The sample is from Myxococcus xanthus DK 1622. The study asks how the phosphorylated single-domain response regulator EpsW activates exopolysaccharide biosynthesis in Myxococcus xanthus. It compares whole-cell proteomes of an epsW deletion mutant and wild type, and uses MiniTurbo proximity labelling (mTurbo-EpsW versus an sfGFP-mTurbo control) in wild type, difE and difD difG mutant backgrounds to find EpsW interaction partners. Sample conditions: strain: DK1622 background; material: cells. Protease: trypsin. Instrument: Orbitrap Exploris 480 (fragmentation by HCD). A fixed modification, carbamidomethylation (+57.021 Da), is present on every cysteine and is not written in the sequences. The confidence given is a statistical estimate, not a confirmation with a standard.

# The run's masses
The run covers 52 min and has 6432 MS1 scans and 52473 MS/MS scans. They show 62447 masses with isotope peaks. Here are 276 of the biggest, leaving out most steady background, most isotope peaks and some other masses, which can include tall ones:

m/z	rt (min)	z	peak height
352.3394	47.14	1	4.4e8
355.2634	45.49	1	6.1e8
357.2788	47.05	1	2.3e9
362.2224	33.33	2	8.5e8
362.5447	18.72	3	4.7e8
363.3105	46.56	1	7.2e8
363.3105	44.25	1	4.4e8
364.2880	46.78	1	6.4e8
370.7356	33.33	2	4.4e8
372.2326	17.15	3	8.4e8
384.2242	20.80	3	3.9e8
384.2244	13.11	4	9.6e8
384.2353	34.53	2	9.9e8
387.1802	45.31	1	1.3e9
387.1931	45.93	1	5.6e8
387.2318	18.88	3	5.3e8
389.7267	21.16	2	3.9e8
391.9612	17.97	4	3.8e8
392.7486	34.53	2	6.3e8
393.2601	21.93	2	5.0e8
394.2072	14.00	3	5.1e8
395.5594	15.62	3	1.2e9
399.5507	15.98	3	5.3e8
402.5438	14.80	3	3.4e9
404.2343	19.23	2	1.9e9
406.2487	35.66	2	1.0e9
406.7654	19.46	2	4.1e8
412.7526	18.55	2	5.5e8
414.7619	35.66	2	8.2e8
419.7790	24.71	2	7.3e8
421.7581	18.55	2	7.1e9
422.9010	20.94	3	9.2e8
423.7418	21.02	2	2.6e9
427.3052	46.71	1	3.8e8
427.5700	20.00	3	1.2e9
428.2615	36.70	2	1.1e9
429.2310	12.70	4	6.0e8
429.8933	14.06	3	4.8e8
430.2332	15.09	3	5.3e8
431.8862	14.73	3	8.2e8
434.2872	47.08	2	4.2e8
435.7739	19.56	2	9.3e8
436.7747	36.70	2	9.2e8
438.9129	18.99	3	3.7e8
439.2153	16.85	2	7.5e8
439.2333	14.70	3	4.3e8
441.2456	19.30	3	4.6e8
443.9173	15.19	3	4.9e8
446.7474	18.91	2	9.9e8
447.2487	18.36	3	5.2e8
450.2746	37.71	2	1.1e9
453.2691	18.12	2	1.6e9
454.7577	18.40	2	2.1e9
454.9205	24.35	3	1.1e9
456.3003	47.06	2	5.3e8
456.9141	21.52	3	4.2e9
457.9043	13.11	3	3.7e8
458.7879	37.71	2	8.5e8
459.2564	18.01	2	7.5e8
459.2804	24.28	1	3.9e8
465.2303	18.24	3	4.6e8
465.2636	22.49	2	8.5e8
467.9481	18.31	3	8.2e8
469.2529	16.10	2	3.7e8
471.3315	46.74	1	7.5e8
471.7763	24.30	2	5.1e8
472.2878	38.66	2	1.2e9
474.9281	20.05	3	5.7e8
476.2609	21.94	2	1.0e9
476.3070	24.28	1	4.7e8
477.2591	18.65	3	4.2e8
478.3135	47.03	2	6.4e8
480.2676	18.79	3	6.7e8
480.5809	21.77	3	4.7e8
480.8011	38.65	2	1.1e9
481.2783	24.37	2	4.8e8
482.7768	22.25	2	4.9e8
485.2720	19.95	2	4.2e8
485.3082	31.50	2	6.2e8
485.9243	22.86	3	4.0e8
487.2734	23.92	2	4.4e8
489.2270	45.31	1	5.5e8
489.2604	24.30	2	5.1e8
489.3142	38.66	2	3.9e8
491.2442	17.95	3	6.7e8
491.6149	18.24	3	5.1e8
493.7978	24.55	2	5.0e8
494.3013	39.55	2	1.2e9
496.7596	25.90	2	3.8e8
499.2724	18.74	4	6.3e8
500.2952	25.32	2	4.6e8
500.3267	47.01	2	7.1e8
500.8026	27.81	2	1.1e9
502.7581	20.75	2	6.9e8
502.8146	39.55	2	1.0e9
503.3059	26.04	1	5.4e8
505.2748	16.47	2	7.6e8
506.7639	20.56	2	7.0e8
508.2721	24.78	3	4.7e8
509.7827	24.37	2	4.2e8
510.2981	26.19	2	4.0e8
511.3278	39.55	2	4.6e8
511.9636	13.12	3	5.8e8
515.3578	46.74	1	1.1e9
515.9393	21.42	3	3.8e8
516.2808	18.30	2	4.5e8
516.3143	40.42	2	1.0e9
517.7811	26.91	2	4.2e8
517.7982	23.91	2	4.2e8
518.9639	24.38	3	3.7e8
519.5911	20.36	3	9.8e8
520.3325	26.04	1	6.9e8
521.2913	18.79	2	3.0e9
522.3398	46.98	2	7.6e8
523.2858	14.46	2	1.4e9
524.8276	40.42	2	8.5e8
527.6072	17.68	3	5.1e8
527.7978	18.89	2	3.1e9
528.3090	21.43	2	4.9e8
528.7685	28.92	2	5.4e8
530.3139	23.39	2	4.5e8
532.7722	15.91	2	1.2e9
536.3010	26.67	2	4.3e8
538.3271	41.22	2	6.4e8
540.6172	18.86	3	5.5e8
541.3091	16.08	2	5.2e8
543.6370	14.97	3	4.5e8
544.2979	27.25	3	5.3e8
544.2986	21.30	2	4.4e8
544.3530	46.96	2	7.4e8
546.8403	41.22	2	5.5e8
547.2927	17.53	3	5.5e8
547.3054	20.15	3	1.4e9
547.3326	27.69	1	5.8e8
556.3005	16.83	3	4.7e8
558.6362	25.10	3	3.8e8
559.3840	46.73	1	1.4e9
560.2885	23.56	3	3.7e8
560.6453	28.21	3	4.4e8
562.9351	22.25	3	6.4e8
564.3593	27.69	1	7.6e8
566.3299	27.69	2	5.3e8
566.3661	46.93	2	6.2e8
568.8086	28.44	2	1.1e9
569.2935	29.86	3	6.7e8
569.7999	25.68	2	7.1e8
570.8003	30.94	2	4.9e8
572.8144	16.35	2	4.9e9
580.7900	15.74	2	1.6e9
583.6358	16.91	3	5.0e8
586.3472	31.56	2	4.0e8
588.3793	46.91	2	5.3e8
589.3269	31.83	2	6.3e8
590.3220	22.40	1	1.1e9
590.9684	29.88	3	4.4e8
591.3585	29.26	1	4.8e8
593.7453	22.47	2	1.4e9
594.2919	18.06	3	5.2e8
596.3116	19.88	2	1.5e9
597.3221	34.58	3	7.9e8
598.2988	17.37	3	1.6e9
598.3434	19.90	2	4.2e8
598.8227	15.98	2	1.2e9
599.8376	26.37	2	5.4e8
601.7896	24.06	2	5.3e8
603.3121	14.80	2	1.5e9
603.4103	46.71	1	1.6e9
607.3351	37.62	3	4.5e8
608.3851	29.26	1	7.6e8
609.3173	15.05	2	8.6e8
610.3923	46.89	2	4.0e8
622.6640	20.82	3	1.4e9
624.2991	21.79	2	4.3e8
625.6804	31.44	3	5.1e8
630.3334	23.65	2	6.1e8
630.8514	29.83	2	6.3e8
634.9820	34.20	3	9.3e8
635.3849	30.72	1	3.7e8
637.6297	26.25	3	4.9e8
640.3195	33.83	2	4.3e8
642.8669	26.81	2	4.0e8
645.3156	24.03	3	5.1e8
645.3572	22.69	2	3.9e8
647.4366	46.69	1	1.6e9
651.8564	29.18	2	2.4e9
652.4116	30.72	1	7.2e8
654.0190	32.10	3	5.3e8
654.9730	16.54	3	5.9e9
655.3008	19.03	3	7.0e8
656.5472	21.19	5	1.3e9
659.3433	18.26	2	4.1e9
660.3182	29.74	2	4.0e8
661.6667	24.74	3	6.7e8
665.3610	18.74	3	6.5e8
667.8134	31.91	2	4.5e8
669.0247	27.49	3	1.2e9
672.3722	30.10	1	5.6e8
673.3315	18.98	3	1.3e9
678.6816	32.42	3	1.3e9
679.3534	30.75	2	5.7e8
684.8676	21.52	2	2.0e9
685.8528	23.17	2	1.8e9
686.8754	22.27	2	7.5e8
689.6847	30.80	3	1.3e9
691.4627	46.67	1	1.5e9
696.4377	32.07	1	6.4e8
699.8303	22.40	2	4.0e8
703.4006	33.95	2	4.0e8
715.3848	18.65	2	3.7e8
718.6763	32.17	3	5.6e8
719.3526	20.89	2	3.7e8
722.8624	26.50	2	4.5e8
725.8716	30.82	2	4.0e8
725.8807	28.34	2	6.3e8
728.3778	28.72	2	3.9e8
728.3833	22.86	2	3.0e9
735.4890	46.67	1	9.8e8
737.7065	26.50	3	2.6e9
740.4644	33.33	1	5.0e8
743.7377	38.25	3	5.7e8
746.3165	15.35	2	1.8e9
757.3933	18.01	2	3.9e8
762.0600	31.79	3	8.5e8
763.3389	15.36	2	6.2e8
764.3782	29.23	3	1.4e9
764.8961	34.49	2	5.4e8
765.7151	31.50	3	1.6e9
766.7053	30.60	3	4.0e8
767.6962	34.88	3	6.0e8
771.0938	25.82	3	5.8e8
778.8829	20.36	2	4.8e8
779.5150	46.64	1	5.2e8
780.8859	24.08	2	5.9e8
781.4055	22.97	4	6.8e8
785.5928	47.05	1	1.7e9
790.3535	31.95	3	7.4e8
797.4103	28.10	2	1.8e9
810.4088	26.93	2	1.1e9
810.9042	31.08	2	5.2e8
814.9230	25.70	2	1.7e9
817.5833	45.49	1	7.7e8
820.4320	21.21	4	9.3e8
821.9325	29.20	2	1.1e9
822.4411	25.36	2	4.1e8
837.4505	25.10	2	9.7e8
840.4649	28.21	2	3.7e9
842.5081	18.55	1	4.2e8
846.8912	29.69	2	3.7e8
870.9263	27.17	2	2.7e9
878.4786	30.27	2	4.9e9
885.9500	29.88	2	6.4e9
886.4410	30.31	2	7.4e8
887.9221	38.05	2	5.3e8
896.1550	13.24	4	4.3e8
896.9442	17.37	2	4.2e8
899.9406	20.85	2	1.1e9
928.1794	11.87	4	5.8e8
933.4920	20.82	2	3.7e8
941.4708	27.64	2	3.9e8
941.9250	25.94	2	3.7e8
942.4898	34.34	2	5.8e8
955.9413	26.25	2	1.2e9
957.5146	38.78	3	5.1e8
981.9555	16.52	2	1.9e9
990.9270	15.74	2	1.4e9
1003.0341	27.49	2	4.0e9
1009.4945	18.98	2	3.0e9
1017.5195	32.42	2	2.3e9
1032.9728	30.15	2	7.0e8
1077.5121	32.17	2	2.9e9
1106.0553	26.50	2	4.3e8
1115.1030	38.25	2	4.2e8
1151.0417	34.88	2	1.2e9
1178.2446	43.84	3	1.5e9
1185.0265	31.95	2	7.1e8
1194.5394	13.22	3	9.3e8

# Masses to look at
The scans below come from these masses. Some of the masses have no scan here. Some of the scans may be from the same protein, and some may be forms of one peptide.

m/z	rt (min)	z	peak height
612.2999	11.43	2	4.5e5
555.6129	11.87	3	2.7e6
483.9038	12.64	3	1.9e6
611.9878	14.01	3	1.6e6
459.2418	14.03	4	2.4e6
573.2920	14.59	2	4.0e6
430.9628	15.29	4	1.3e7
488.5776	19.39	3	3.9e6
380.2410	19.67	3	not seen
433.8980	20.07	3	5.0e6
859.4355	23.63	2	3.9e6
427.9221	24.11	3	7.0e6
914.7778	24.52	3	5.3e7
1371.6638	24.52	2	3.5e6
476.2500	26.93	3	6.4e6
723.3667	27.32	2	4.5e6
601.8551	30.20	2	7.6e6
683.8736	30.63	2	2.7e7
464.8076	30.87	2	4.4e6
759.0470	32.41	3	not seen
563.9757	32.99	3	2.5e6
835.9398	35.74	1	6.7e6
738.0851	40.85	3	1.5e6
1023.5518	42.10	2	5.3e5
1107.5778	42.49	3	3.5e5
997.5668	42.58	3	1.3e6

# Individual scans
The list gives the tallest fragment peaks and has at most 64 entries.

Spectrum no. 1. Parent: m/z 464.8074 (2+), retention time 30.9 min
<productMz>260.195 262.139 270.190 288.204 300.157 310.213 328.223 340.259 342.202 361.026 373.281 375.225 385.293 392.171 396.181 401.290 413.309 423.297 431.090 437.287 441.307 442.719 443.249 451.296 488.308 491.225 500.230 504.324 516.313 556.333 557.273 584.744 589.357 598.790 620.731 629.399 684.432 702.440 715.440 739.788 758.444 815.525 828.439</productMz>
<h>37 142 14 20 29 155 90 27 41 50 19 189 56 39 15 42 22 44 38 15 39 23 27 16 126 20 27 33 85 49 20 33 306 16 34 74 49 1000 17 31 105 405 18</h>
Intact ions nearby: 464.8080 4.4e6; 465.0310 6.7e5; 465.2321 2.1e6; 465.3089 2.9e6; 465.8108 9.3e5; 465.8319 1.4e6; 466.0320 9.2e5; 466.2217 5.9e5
Best hit: ILLTILDK
Confidence: very strong
Close rivals: none in contention
Explained peaks: 262.139 [y(2)], 375.225 [y(3)], 488.308 [y(4)], 589.357 [y(5)], 702.440 [y(6)], 815.525 [y(7)], 340.259 [b(3)], 441.307 [b(4)], 684.432 [y(6)-H2O], 423.297 [b(4)-H2O], 413.309 [a(4)], 310.213 [int. LLT-H2O], 328.223 [int. LLT], 342.202 [int. ILD], 443.249 [int. TILD]

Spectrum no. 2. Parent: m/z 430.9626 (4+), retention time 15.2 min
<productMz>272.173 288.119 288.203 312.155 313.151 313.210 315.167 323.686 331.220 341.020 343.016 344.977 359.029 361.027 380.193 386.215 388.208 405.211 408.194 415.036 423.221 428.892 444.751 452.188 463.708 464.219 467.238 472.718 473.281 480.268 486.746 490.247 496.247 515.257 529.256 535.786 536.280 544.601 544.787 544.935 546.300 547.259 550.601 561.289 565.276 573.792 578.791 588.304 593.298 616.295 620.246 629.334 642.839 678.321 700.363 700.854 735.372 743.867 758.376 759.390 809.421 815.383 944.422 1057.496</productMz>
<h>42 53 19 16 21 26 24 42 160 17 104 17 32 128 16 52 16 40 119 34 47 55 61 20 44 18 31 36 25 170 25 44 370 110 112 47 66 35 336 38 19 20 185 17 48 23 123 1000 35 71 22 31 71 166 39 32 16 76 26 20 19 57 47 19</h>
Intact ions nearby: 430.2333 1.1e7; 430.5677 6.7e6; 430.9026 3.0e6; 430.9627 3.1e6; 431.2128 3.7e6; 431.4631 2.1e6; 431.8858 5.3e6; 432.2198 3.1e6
Best hit: AYSDKVIEHYENPR
Confidence: very strong
Close rivals: none in contention
Explained peaks: 272.173 [y(2)], 386.215 [y(3)], 515.257 [y(4)], 678.321 [y(5)], 815.383 [y(6)], 408.194 [y(6)^2], 944.422 [y(7)], 472.718 [y(7)^2], 1057.496 [y(8)], 529.256 [y(8)^2], 578.791 [y(9)^2], 642.839 [y(10)^2], 428.892 [y(10)^3], 467.238 [y(11)^3], 743.867 [y(12)^2], 496.247 [y(12)^3], 550.601 [y(13)^3], 463.708 [y(7)-H2O^2], 380.193 [int. IEH]

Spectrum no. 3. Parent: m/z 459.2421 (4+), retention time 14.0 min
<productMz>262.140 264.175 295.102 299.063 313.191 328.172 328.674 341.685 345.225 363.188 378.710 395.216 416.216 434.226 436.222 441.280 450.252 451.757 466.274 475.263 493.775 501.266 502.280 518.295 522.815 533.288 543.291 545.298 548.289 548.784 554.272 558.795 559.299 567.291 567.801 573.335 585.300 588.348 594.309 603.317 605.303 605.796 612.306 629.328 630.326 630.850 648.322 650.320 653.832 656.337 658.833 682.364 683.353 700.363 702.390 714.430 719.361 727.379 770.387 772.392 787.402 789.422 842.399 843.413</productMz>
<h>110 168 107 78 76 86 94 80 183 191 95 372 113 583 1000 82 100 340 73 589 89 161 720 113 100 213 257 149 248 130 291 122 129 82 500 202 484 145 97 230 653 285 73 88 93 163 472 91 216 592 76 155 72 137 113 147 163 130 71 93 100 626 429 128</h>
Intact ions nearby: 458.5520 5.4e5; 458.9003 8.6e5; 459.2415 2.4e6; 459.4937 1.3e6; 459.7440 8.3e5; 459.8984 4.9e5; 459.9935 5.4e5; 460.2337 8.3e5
Best hit: GKTVDQAMTISNKDVAR
Confidence: very strong
Close rivals: none in contention
Explained peaks: 345.225 [y(3)], 588.348 [y(5)], 702.390 [y(6)], 789.422 [y(7)], 395.216 [y(7)^2], 451.757 [y(8)^2], 502.280 [y(9)^2], 567.801 [y(10)^2], 603.317 [y(11)^2], 501.266 [b(5)], 629.328 [b(6)], 700.363 [b(7)], 772.392 [y(7)-NH3], 558.795 [y(10)-H2O^2], 594.309 [y(11)-H2O^2], 658.833 [y(12)-NH3^2], 416.216 [int. TISN], 559.299 [y(10)-H2O^2 iso1]
Further peaks fit a co-eluting peptide: ARLEDAADVATDK [z=3] - 262.140 [y(2)], 363.188 [y(3)], 434.226 [y(4)], 585.300 [b(5)], 648.322 [y(6)], 656.337 [b(6)], 719.361 [y(7)], 727.379 [b(7)], 842.399 [b(8)]

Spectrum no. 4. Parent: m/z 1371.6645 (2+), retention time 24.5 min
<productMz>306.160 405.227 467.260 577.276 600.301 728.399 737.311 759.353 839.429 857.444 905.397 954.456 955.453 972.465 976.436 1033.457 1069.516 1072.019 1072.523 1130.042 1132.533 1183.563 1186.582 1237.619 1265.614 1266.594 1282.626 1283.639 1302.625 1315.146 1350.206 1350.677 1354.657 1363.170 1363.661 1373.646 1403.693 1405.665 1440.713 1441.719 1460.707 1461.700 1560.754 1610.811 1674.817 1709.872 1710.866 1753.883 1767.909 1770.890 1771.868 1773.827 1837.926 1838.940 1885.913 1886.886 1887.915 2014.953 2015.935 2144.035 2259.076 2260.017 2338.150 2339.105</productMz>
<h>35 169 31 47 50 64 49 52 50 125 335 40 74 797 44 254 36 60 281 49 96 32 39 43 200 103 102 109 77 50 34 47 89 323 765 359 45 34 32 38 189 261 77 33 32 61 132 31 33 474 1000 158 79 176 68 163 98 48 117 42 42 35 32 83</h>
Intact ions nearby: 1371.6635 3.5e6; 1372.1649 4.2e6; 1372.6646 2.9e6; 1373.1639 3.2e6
Best hit: NVGTLDKEDPNVGTGLVGAPACGDVMR
Confidence: very strong
Close rivals: none in contention
Explained peaks: 306.160 [y(2)], 405.227 [y(3)], 577.276 [y(5)], 737.311 [y(6)], 905.397 [y(8)], 976.436 [y(9)], 1033.457 [y(10)], 1132.533 [y(11)], 1302.625 [y(13)], 1403.693 [y(14)], 1460.707 [y(15)], 1770.890 [y(18)], 1885.913 [y(19)], 2014.953 [y(20)], 1072.019 [y(21)^2], 600.301 [b(6)], 728.399 [b(7)], 857.444 [b(8)], 972.465 [b(9)], 1069.516 [b(10)], 1183.563 [b(11)], 1282.626 [b(12)], 1440.713 [b(14)], 1610.811 [b(16)], 1709.872 [b(17)], 1837.926 [b(19)], 467.260 [b(5)-H2O], 839.429 [b(8)-H2O], 954.456 [b(9)-H2O], 955.453 [b(9)-NH3], 1265.614 [b(12)-NH3], 1363.170 [precursor-NH3^2], 1283.639 [b(12) iso1], 1363.661 [precursor-NH3^2 iso1], 1441.719 [b(14) iso1], 1461.700 [y(15) iso1]

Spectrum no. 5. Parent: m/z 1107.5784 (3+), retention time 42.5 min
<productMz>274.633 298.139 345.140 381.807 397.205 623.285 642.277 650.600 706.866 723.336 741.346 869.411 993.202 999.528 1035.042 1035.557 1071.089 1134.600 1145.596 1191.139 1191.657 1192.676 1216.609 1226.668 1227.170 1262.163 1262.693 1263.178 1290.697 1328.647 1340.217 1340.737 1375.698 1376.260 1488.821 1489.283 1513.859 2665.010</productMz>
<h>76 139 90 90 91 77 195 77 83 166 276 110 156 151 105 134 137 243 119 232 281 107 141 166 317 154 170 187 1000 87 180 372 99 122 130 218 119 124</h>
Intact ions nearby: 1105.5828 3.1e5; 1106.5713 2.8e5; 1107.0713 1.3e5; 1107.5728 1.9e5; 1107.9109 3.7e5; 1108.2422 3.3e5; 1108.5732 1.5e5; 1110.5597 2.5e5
Best hit: GAESPEAVGAAIQAAGLDAQALLAAAQTQEVKDR
Confidence: strong
Close rivals: none in contention
Explained peaks: 1145.596 [y(10)], 1216.609 [y(11)], 1513.859 [y(14)], 999.528 [y(19)^2], 1035.042 [y(20)^2], 1134.600 [y(22)^2], 1191.139 [y(23)^2], 1226.668 [y(24)^2], 1262.163 [y(25)^2], 1290.697 [y(26)^2], 1340.217 [y(27)^2], 1488.821 [y(30)^2], 345.140 [b(4)], 642.277 [b(7)], 741.346 [b(8)], 869.411 [b(10)], 723.336 [b(8)-H2O], 298.139 [int. PEA], 1227.170 [y(24)^2 iso1]

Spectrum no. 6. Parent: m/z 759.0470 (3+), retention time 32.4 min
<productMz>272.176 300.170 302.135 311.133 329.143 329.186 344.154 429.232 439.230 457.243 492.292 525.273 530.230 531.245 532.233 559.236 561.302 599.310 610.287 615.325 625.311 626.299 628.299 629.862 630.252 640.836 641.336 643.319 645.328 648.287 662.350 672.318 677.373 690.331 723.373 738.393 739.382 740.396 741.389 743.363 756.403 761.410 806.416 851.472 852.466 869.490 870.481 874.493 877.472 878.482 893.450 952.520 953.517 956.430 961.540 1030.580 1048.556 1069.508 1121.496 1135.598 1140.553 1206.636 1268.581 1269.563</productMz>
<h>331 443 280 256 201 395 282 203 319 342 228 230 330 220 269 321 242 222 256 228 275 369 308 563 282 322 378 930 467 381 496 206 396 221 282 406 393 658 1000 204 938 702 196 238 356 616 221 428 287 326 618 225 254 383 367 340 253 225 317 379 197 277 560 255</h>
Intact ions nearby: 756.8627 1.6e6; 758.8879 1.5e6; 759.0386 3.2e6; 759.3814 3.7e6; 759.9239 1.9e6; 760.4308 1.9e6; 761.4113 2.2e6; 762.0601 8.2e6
Best hit: FKTFGCGSAIASSSLVTEWVK
Confidence: strong
Close rivals: none in contention
Explained peaks: 561.302 [y(4)], 662.350 [y(5)], 761.410 [y(6)], 874.493 [y(7)], 961.540 [y(8)], 1048.556 [y(9)], 1135.598 [y(10)], 1206.636 [y(11)], 956.430 [b(9)], 1069.508 [b(10)], 1140.553 [b(11)], 645.328 [y(5)-NH3]

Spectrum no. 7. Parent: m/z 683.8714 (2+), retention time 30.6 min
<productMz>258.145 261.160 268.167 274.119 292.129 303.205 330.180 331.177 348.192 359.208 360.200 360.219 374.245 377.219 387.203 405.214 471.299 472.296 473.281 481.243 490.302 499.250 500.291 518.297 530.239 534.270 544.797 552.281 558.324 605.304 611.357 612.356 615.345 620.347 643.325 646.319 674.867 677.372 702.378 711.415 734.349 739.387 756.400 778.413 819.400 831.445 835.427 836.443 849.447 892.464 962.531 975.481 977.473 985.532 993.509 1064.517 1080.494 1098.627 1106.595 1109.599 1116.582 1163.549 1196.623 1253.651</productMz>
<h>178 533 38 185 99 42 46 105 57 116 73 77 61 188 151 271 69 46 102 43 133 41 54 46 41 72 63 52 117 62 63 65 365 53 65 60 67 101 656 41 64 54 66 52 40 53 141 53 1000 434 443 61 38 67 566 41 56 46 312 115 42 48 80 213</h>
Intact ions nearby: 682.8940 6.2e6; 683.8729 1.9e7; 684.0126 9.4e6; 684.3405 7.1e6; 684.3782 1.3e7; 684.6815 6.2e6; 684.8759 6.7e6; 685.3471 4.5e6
Best hit: FLLTGGTGFIGQR
Confidence: strong
Close rivals: none in contention
Explained peaks: 360.200 [y(3)], 473.281 [y(4)], 620.347 [y(5)], 677.372 [y(6)], 778.413 [y(7)], 835.427 [y(8)], 892.464 [y(9)], 993.509 [y(10)], 1106.595 [y(11)], 261.160 [b(2)], 374.245 [b(3)], 975.481 [y(10)-H2O], 544.797 [y(11)-H2O^2], 674.867 [precursor-H2O^2]

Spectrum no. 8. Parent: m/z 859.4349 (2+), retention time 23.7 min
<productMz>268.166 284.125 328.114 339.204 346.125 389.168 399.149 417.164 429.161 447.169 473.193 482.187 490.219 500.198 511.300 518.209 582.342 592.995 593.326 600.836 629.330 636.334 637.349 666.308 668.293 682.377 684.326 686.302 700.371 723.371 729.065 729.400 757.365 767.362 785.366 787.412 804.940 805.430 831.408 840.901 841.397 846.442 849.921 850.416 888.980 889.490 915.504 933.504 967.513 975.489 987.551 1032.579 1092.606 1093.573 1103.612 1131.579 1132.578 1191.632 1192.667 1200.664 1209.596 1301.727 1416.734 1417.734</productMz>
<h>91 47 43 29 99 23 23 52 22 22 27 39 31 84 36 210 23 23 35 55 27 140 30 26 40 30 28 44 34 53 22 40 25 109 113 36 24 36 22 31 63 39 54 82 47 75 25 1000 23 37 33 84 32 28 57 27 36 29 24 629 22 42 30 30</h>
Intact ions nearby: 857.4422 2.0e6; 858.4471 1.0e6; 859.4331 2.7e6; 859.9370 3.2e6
Best hit: ATEDTPAVPLSPYAASK
Confidence: very strong
Close rivals: none in contention
Explained peaks: 636.334 [y(6)], 723.371 [y(7)], 933.504 [y(9)], 1032.579 [y(10)], 1103.612 [y(11)], 1200.664 [y(12)], 600.836 [y(12)^2], 1301.727 [y(13)], 1416.734 [y(14)], 417.164 [b(4)], 518.209 [b(5)], 686.302 [b(7)], 785.366 [b(8)], 915.504 [y(9)-H2O], 700.371 [y(14)-NH3^2], 284.125 [b(3)-H2O], 399.149 [b(4)-H2O], 500.198 [b(5)-H2O], 668.293 [b(7)-H2O], 767.362 [b(8)-H2O], 389.168 [a(4)], 490.219 [a(5)], 850.416 [precursor-H2O^2], 268.166 [int. PAV], 328.114 [int. TED-H2O], 346.125 [int. TED], 447.169 [int. TEDT], 629.330 [int. PLSPYA], 1417.734 [y(14) iso1]

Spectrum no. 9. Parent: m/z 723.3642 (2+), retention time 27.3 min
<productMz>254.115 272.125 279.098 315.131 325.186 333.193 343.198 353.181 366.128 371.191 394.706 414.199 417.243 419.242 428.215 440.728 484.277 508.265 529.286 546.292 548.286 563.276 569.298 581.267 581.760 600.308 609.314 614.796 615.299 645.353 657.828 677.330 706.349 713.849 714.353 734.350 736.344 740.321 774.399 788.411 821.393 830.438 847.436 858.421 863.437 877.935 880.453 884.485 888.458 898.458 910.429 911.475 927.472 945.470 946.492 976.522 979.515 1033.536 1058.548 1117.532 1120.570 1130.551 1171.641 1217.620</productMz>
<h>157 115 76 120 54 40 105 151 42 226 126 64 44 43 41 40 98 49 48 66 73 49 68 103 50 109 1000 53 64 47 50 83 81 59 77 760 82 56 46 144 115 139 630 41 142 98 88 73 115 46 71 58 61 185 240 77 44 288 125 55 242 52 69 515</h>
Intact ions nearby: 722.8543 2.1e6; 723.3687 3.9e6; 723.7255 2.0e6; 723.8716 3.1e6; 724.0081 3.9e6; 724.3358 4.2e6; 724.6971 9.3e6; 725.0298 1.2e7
Best hit: EVPSSVIGEEIMR
Confidence: strong
Close rivals: none in contention
Explained peaks: 419.242 [y(3)], 548.286 [y(4)], 677.330 [y(5)], 734.350 [y(6)], 847.436 [y(7)], 1033.536 [y(9)], 1120.570 [y(10)], 1217.620 [y(11)], 609.314 [y(11)^2], 898.458 [b(9)], 508.265 [y(9)-H2O^2], 600.308 [y(11)-H2O^2], 254.115 [int. PSS-H2O], 272.125 [int. PSS], 371.191 [int. VPSS], 484.277 [int. PSSVI]

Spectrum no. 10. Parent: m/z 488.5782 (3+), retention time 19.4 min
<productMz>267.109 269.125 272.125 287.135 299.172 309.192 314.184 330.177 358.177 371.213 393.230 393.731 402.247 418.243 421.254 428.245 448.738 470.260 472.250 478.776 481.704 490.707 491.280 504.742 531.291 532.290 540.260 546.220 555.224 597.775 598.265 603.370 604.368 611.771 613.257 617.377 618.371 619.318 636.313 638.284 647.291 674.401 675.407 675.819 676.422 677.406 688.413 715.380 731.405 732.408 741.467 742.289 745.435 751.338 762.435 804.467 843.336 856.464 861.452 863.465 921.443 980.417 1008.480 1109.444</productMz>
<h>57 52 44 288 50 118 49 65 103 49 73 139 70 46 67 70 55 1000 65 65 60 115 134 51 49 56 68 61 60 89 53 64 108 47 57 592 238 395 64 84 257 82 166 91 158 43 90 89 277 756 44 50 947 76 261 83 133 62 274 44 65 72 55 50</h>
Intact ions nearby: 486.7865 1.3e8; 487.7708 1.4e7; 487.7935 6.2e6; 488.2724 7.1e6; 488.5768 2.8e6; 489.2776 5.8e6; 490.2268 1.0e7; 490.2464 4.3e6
Best hit: LGVDASGLDSMDRK
Confidence: strong
Close rivals: none in contention
Explained peaks: 418.243 [y(3)], 636.313 [y(5)], 751.338 [y(6)], 921.443 [y(8)], 1008.480 [y(9)], 504.742 [y(9)^2], 540.260 [y(10)^2], 597.775 [y(11)^2], 675.819 [y(13)^2]
Further peaks fit a co-eluting peptide: TQGAPVVFR [z=2] - 287.135 [b(3)], 421.254 [y(3)], 617.377 [y(5)], 688.413 [y(6)], 745.435 [y(7)]

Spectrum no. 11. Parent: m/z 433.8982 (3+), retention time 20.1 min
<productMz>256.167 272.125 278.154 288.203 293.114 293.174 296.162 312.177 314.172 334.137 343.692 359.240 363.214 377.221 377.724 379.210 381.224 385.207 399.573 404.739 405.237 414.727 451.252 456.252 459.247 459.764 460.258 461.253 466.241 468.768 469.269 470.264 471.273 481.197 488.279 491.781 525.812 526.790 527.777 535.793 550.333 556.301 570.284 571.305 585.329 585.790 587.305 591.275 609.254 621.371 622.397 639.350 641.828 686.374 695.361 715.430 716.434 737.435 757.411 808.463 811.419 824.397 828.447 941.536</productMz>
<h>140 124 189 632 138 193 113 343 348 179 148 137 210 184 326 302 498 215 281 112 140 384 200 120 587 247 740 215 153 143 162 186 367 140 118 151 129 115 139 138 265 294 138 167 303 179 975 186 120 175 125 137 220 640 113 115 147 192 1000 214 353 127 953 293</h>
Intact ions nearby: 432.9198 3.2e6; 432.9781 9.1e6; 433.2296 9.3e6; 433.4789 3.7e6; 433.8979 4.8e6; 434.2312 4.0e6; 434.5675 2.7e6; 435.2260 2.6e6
Best hit: SAAELAAVQFHR
Confidence: very strong
Close rivals: none in contention
Explained peaks: 312.177 [y(2)], 459.247 [y(3)], 587.305 [y(4)], 686.374 [y(5)], 343.692 [y(5)^2], 757.411 [y(6)], 379.210 [y(6)^2], 828.447 [y(7)], 414.727 [y(7)^2], 941.536 [y(8)], 471.273 [y(8)^2], 535.793 [y(9)^2], 571.305 [y(10)^2], 570.284 [y(4)-NH3], 811.419 [y(7)-NH3], 526.790 [y(9)-H2O^2], 695.361 [b(8)-H2O], 256.167 [int. LAA], 272.125 [int. AAE], 296.162 [int. AEL-H2O], 314.172 [int. AEL], 385.207 [int. AAEL]
Further peaks fit a co-eluting peptide: TSYEQAIQADLKPHK [z=4] - 381.224 [y(3)], 481.197 [b(4)], 609.254 [b(5)], 737.435 [y(6)], 808.463 [y(7)]

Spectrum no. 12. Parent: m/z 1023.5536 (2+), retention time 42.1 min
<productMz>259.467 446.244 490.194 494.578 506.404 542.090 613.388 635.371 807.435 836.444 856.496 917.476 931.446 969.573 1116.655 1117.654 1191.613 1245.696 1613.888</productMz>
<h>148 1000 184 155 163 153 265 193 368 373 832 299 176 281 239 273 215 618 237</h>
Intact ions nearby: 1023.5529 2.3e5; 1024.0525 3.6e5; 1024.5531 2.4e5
Best hit: IVYGPGDVEFLPSLLPMAK
Confidence: strong
Close rivals: none in contention
Explained peaks: 446.244 [y(4)], 856.496 [y(8)], 969.573 [y(9)], 1116.655 [y(10)], 1245.696 [y(11)], 1613.888 [y(15)], 807.435 [y(15)^2], 917.476 [y(17)^2], 1117.654 [y(10) iso1]

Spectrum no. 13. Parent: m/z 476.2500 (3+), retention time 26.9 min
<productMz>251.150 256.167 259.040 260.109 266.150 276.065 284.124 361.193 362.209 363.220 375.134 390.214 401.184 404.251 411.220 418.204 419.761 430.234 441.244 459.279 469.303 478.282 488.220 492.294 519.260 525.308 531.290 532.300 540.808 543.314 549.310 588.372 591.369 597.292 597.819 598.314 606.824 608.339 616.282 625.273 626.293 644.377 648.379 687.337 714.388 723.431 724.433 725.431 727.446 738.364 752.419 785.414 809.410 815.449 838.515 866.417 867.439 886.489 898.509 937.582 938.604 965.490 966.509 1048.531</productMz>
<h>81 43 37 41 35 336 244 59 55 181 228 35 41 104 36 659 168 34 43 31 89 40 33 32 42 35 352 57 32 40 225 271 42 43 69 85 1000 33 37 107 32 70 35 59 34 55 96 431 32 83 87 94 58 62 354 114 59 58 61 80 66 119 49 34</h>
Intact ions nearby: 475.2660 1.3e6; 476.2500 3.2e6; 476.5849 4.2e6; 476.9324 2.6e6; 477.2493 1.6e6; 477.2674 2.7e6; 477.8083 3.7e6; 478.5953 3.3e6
Best hit: DVDCVLHLAGVTK
Confidence: very strong
Close rivals: none in contention
Explained peaks: 404.251 [y(4)], 588.372 [y(6)], 725.431 [y(7)], 363.220 [y(7)^2], 838.515 [y(8)], 419.761 [y(8)^2], 937.582 [y(9)], 549.310 [y(10)^2], 606.824 [y(11)^2], 597.819 [y(11)-H2O^2], 598.314 [y(11)-NH3^2], 251.150 [int. LH], 276.065 [int. DC], 375.134 [int. VDC], 488.220 [int. DCVL]

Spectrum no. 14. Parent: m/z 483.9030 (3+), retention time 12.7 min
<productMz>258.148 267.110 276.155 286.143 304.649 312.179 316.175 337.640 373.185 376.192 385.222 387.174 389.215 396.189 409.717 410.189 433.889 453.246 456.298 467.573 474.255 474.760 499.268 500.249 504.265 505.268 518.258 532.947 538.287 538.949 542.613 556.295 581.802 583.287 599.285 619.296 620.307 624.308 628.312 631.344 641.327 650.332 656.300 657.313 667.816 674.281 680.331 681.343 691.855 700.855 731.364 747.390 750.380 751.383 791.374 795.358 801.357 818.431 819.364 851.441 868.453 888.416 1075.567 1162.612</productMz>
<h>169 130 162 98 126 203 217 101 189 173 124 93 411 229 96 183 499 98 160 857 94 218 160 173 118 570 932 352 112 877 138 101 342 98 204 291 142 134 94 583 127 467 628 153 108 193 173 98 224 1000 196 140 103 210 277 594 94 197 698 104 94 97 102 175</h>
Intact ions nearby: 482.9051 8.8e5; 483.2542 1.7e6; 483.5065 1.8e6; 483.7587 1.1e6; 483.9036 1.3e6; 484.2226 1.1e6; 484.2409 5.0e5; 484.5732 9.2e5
Best hit: SREPEGYIEGNAK
Confidence: very strong
Close rivals: none in contention
Explained peaks: 389.215 [y(4)], 518.258 [y(5)], 631.344 [y(6)], 316.175 [y(6)^2], 851.441 [y(8)], 373.185 [b(3)], 599.285 [b(5)], 656.300 [b(6)], 819.364 [b(7)], 410.189 [b(7)^2], 500.249 [y(5)-H2O], 801.357 [b(7)-H2O], 628.312 [a(6)], 791.374 [a(7)]

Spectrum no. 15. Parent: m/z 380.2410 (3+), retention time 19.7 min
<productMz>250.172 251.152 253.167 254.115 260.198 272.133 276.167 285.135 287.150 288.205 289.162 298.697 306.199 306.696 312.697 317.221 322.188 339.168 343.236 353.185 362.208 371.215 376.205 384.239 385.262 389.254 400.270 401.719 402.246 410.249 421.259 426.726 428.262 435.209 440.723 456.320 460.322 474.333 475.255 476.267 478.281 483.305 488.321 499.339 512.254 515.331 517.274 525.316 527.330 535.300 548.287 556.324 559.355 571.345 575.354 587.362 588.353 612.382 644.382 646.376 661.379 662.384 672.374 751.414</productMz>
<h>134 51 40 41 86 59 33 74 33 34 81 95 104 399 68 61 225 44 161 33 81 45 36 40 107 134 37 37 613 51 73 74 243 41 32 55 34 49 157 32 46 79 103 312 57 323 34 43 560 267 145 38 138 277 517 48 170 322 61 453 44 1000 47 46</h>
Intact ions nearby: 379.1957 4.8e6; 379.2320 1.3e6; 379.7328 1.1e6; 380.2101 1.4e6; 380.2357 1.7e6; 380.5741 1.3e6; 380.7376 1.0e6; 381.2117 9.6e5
Best hit: LRGTVPILNR
Confidence: very strong
Close rivals: none in contention
Explained peaks: 289.162 [y(2)], 402.246 [y(3)], 515.331 [y(4)], 612.382 [y(5)], 306.696 [y(5)^2], 428.262 [b(4)], 527.330 [b(5)], 312.697 [b(6)^2], 272.133 [y(2)-NH3], 384.239 [y(3)-H2O], 253.167 [b(2)-NH3], 410.249 [b(4)-H2O], 400.270 [a(4)], 499.339 [a(5)]

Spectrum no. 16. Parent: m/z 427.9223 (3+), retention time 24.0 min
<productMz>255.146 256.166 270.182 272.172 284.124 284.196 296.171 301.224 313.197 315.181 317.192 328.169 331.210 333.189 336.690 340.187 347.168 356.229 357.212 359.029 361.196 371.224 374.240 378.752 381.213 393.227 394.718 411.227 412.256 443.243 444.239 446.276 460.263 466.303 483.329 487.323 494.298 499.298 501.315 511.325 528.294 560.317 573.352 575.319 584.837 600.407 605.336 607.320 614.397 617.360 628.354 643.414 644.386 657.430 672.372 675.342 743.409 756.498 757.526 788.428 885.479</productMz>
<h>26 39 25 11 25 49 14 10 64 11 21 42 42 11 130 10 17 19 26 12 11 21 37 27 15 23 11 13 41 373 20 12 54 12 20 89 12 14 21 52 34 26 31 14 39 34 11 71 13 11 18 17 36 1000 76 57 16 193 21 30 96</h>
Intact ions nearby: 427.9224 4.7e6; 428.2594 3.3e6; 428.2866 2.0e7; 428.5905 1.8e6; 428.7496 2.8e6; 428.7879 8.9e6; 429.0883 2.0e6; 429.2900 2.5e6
Best hit: ILGIPLDKDAAR
Confidence: very strong
Close rivals: none in contention
Explained peaks: 317.192 [y(3)], 560.317 [y(5)], 675.342 [y(6)], 788.428 [y(7)], 394.718 [y(7)^2], 885.479 [y(8)], 443.243 [y(8)^2], 528.294 [y(10)^2], 584.837 [y(11)^2], 284.196 [b(3)], 357.212 [int. LDK]
Further peaks fit a co-eluting peptide: VVGLLQVK [z=2] - 256.166 [b(3)], 374.240 [y(3)], 487.323 [y(4)], 600.407 [y(5)], 657.430 [y(6)], 756.498 [y(7)]

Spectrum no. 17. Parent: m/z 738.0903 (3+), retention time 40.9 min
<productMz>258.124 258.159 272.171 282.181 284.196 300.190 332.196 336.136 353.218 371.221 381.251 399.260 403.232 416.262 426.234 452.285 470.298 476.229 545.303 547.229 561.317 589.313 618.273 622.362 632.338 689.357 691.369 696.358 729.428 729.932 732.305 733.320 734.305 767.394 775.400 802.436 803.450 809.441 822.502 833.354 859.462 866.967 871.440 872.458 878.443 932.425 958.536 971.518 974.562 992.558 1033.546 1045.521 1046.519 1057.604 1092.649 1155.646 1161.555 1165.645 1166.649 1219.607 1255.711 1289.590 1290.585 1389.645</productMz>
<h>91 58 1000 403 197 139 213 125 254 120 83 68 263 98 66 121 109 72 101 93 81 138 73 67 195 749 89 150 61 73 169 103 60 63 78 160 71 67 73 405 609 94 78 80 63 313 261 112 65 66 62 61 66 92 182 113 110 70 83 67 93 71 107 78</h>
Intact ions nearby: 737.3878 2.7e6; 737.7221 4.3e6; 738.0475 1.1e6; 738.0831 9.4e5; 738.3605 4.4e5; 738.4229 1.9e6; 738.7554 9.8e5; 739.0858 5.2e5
Best hit: AVLPVPQTVSYVVGLGSEAVAR
Confidence: strong
Close rivals: none in contention
Explained peaks: 416.262 [y(4)], 545.303 [y(5)], 632.338 [y(6)], 689.357 [y(7)], 802.436 [y(8)], 859.462 [y(9)], 958.536 [y(10)], 1057.604 [y(11)], 866.967 [y(17)^2], 284.196 [b(3)], 381.251 [b(4)], 1155.646 [b(11)], 809.441 [y(16)-H2O^2], 974.562 [b(10)-H2O], 426.234 [int. VPQT]

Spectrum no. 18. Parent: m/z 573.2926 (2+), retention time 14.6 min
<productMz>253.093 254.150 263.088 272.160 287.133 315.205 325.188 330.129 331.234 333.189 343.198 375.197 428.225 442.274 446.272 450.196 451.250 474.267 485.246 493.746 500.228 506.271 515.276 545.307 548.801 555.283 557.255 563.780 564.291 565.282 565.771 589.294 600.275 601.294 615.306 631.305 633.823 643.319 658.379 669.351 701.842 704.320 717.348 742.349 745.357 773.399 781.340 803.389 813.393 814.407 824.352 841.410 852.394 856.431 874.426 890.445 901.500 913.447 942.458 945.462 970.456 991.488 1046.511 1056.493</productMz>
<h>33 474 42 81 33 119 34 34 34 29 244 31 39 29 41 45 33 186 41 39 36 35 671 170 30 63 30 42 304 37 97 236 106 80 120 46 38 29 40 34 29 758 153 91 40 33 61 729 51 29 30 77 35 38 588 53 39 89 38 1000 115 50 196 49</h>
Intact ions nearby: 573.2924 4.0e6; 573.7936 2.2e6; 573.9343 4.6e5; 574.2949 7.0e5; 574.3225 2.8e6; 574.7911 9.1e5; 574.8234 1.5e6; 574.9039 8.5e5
Best hit: VTAAVDDVEAR
Confidence: very strong
Close rivals: none in contention
Explained peaks: 375.197 [y(3)], 474.267 [y(4)], 589.294 [y(5)], 704.320 [y(6)], 803.389 [y(7)], 874.426 [y(8)], 945.462 [y(9)], 1046.511 [y(10)], 272.160 [b(3)], 343.198 [b(4)], 254.150 [b(3)-H2O], 325.188 [b(4)-H2O], 315.205 [a(4)], 564.291 [precursor-H2O^2], 330.129 [int. VDD]

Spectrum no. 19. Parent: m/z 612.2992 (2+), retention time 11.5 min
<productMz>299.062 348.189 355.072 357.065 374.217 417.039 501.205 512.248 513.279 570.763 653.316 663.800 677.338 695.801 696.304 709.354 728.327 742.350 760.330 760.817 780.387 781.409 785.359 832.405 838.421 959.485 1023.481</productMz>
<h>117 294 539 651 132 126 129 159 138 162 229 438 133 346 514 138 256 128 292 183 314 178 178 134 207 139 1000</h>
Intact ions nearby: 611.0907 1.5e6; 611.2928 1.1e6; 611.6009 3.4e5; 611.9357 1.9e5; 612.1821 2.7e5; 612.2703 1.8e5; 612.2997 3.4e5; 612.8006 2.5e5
Best hit: TVDQAM[Oxidation]TISNK
Confidence: strong
Close rivals: none in contention
Explained peaks: 348.189 [y(3)], 709.354 [y(6)], 780.387 [y(7)], 1023.481 [y(9)], 512.248 [y(9)^2], 959.485 [y(9)-CH4SO]

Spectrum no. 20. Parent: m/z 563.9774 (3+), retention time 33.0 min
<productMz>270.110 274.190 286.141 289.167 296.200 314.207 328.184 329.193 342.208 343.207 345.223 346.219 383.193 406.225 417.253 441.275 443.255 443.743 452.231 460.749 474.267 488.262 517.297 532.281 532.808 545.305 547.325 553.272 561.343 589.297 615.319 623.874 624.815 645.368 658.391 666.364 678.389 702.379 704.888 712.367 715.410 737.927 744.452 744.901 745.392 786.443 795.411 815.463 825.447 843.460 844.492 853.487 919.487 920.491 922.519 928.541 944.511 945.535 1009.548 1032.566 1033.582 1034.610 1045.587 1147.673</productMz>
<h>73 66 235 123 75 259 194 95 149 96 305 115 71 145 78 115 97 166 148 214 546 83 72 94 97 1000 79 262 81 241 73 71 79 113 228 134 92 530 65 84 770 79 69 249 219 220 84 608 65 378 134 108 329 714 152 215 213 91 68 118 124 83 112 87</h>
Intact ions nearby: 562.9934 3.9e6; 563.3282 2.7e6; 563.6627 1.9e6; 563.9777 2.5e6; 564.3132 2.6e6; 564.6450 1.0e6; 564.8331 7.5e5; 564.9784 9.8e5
Best hit: FVVADLTTGAGLAEAVR
Confidence: very strong
Close rivals: none in contention
Explained peaks: 274.190 [y(2)], 345.223 [y(3)], 474.267 [y(4)], 545.305 [y(5)], 658.391 [y(6)], 715.410 [y(7)], 786.443 [y(8)], 843.460 [y(9)], 944.511 [y(10)], 346.219 [b(3)], 417.253 [b(4)], 532.281 [b(5)], 645.368 [b(6)], 825.447 [y(9)-H2O], 286.141 [int. VAD]

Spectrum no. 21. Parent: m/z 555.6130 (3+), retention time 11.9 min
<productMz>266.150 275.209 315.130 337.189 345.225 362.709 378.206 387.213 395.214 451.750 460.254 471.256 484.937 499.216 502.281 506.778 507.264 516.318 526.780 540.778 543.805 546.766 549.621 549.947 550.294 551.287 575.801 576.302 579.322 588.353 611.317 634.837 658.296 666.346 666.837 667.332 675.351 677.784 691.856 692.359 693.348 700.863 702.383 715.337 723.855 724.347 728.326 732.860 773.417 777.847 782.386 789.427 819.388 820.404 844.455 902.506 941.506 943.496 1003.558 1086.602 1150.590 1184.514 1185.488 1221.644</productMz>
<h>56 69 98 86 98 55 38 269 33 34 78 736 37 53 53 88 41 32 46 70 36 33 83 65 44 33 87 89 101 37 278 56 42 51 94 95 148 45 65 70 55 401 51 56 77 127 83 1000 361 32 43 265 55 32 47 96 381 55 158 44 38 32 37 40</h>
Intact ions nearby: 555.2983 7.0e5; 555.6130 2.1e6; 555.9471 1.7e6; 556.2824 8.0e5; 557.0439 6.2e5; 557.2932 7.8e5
Relative to scan 19, this peptide measures about 441.23 Da heavier. Shifted by that mass, divided by the ion's charge: scan 19's y(3) to 789.427 (y(7) here), y(6) to 1150.590 (y(10) here), y(7) to 1221.644 (y(11) here), y(9)^2 to 732.860 (y(13)^2 here).
Best hit: TVDQAM[Oxidation]TISNKDVAR
Confidence: very strong
Close rivals: none in contention
Explained peaks: 345.225 [y(3)], 460.254 [y(4)], 588.353 [y(5)], 702.383 [y(6)], 789.427 [y(7)], 395.214 [y(7)^2], 902.506 [y(8)], 451.750 [y(8)^2], 1003.558 [y(9)], 502.281 [y(9)^2], 1150.590 [y(10)], 575.801 [y(10)^2], 1221.644 [y(11)], 611.317 [y(11)^2], 675.351 [y(12)^2], 732.860 [y(13)^2], 782.386 [y(14)^2], 579.322 [y(11)-CH4SO^2], 666.346 [y(12)-H2O^2], 666.837 [y(12)-NH3^2], 700.863 [y(13)-CH4SO^2], 723.855 [y(13)-H2O^2], 724.347 [y(13)-NH3^2], 549.621 [precursor-H2O^3], 549.947 [precursor-NH3^3], 315.130 [int. DQA], 576.302 [y(10)^2 iso1]

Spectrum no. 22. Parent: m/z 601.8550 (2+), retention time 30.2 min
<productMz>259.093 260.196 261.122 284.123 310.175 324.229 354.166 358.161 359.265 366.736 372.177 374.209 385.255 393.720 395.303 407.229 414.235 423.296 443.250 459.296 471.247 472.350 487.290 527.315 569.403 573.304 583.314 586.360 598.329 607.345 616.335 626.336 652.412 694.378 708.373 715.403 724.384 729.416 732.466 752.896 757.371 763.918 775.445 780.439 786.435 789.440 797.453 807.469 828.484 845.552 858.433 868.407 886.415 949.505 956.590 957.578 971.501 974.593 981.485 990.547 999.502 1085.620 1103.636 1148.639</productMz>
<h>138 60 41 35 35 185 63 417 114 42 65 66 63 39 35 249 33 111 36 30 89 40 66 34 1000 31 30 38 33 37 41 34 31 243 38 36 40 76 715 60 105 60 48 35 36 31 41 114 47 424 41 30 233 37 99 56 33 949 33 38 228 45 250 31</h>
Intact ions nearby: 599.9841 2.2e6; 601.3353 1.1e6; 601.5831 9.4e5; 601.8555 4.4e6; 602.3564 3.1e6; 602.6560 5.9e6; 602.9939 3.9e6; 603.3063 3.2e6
Best hit: VEELYPLIVK
Confidence: very strong
Close rivals: none in contention
Explained peaks: 359.265 [y(3)], 472.350 [y(4)], 569.403 [y(5)], 732.466 [y(6)], 366.736 [y(6)^2], 845.552 [y(7)], 974.593 [y(8)], 1103.636 [y(9)], 358.161 [b(3)], 471.247 [b(4)], 956.590 [y(8)-H2O], 1085.620 [y(9)-H2O], 443.250 [a(4)], 259.093 [int. EE], 261.122 [int. YP], 324.229 [int. PLI], 354.166 [int. EEL-H2O], 372.177 [int. EEL], 374.209 [int. LYP], 423.296 [int. PLIV], 487.290 [int. LYPL]
Further peaks fit a co-eluting peptide: KGDILDDELLSTVPYK [z=3] - 310.175 [y(2)], 407.229 [y(3)], 414.235 [b(4)], 527.315 [b(5)], 607.345 [y(5)], 694.378 [y(6)], 757.371 [b(7)], 886.415 [b(8)], 999.502 [b(9)]

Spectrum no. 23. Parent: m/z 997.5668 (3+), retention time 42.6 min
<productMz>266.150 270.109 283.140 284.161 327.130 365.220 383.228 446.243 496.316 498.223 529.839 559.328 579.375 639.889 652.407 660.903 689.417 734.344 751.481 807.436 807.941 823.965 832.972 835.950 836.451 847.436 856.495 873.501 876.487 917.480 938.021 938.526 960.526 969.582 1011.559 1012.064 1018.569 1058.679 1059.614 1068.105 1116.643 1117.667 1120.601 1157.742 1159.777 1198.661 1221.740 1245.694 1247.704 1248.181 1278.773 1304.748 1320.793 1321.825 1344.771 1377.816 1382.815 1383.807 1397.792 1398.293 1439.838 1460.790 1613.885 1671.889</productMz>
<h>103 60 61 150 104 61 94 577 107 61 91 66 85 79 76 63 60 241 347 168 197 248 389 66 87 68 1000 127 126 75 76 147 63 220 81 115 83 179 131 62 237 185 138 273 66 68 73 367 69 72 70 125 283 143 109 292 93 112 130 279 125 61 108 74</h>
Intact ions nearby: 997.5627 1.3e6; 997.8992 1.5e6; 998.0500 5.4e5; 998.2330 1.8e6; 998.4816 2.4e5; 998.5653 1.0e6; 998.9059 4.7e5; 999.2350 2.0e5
Relative to scan 12, this peptide measures about 944.59 Da heavier. Shared peaks include scan 12's y(4), y(8), y(9), y(10), y(11), y(15), y(15)^2 and y(17)^2.
Best hit: VPSVIVRPPIVYGPGDVEFLPSLLPMAK
Confidence: very strong
Close rivals: none in contention
Explained peaks: 446.243 [y(4)], 559.328 [y(5)], 856.495 [y(8)], 969.582 [y(9)], 1116.643 [y(10)], 1245.694 [y(11)], 1344.771 [y(12)], 1613.885 [y(15)], 807.436 [y(15)^2], 835.950 [y(16)^2], 917.480 [y(17)^2], 1120.601 [y(21)^2], 1198.661 [y(22)^2], 1248.181 [y(23)^2], 1304.748 [y(24)^2], 1397.792 [y(26)^2], 284.161 [b(3)], 383.228 [b(4)], 496.316 [b(5)], 751.481 [b(7)], 1058.679 [b(10)], 529.839 [b(10)^2], 1157.742 [b(11)], 579.375 [b(11)^2], 1320.793 [b(12)], 660.903 [b(12)^2], 1377.816 [b(13)], 689.417 [b(13)^2], 823.965 [b(16)^2], 873.501 [b(17)^2], 938.021 [b(18)^2], 1011.559 [b(19)^2], 1068.105 [b(20)^2], 266.150 [b(3)-H2O], 365.220 [b(4)-H2O], 270.109 [int. PGD], 327.130 [int. GPGD], 498.223 [int. PGDVE], 807.941 [y(15)^2 iso1], 836.451 [y(16)^2 iso1], 938.526 [b(18)^2 iso1], 1012.064 [b(19)^2 iso1], 1398.293 [y(26)^2 iso1]

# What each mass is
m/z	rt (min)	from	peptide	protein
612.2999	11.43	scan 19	TVDQAM[Oxidation]TISNK	iscU
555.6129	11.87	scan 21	TVDQAM[Oxidation]TISNKDVAR	iscU
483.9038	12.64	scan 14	SREPEGYIEGNAK	Oxidoreductase, short chain dehydrogenase/reductase family (Q1D5Z5)
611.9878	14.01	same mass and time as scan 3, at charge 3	GKTVDQAMTISNKDVAR	iscU
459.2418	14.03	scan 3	GKTVDQAMTISNKDVAR	iscU
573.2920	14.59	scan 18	VTAAVDDVEAR	2-hydroxychromene-2-carboxylate isomerase (Q1D001)
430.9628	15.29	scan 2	AYSDKVIEHYENPR	iscU
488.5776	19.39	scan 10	LGVDASGLDSMDRK	ruvB
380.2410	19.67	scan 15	LRGTVPILNR	Oxidoreductase, short chain dehydrogenase/reductase family (Q1D5Z5)
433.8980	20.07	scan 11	SAAELAAVQFHR	rmd
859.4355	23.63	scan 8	ATEDTPAVPLSPYAASK	rmd
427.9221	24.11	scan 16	ILGIPLDKDAAR	ruvB
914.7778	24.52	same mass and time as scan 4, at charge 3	NVGTLDKEDPNVGTGLVGAPACGDVMR	iscU
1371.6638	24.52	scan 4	NVGTLDKEDPNVGTGLVGAPACGDVMR	iscU
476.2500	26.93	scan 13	DVDCVLHLAGVTK	Oxidoreductase, short chain dehydrogenase/reductase family (Q1D5Z5)
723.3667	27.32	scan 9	EVPSSVIGEEIMR	nrdR
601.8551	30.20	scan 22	VEELYPLIVK	nrdR
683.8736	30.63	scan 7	FLLTGGTGFIGQR	Oxidoreductase, short chain dehydrogenase/reductase family (Q1D5Z5)
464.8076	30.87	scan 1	ILLTILDK	ruvB
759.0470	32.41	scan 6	FKTFGCGSAIASSSLVTEWVK	iscU
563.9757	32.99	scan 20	FVVADLTTGAGLAEAVR	Oxidoreductase, short chain dehydrogenase/reductase family (Q1D5Z5)
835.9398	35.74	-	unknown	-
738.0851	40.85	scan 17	AVLPVPQTVSYVVGLGSEAVAR	Oxidoreductase, short chain dehydrogenase/reductase family (Q1D5Z5)
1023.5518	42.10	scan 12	IVYGPGDVEFLPSLLPMAK	Oxidoreductase, short chain dehydrogenase/reductase family (Q1D5Z5)
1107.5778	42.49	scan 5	GAESPEAVGAAIQAAGLDAQALLAAAQTQEVKDR	2-hydroxychromene-2-carboxylate isomerase (Q1D001)
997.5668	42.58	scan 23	VPSVIVRPPIVYGPGDVEFLPSLLPMAK	Oxidoreductase, short chain dehydrogenase/reductase family (Q1D5Z5)

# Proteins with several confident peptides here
- Scans 1, 10 and 16: 3 peptides of Holliday junction branch migration complex subunit RuvB (ruvB, Q1D2J8). These scans cover residues 201-212 and 256-277 of its 343 residues.
- Scans 2, 3, 4, 6, 19 and 21: 6 peptides of Iron-sulfur cluster assembly scaffold protein IscU (iscU, Q1D2G5). These scans cover residues 2-42 and 58-95 of its 133 residues.
- Scans 5 and 18: 2 peptides of 2-hydroxychromene-2-carboxylate isomerase (MXAN_5885, Q1D001). These scans cover residues 95-105 and 122-155 of its 218 residues.
- Scans 7, 12, 13, 14, 15, 17, 20 and 23: 8 peptides of Oxidoreductase, short chain dehydrogenase/reductase family (MXAN_3746, Q1D5Z5). These scans cover residues 3-15, 47-89, 155-182 and 255-286 of its 333 residues.
- Scans 8 and 11: 2 peptides of GDP-4-dehydro-6-deoxy-D-mannose reductase (rmd, Q1D1J5). These scans cover residues 126-154 of its 308 residues.
- Scans 9 and 22: 2 peptides of Transcriptional repressor NrdR (nrdR, Q1D346). These scans cover residues 44-53 and 102-114 of its 168 residues.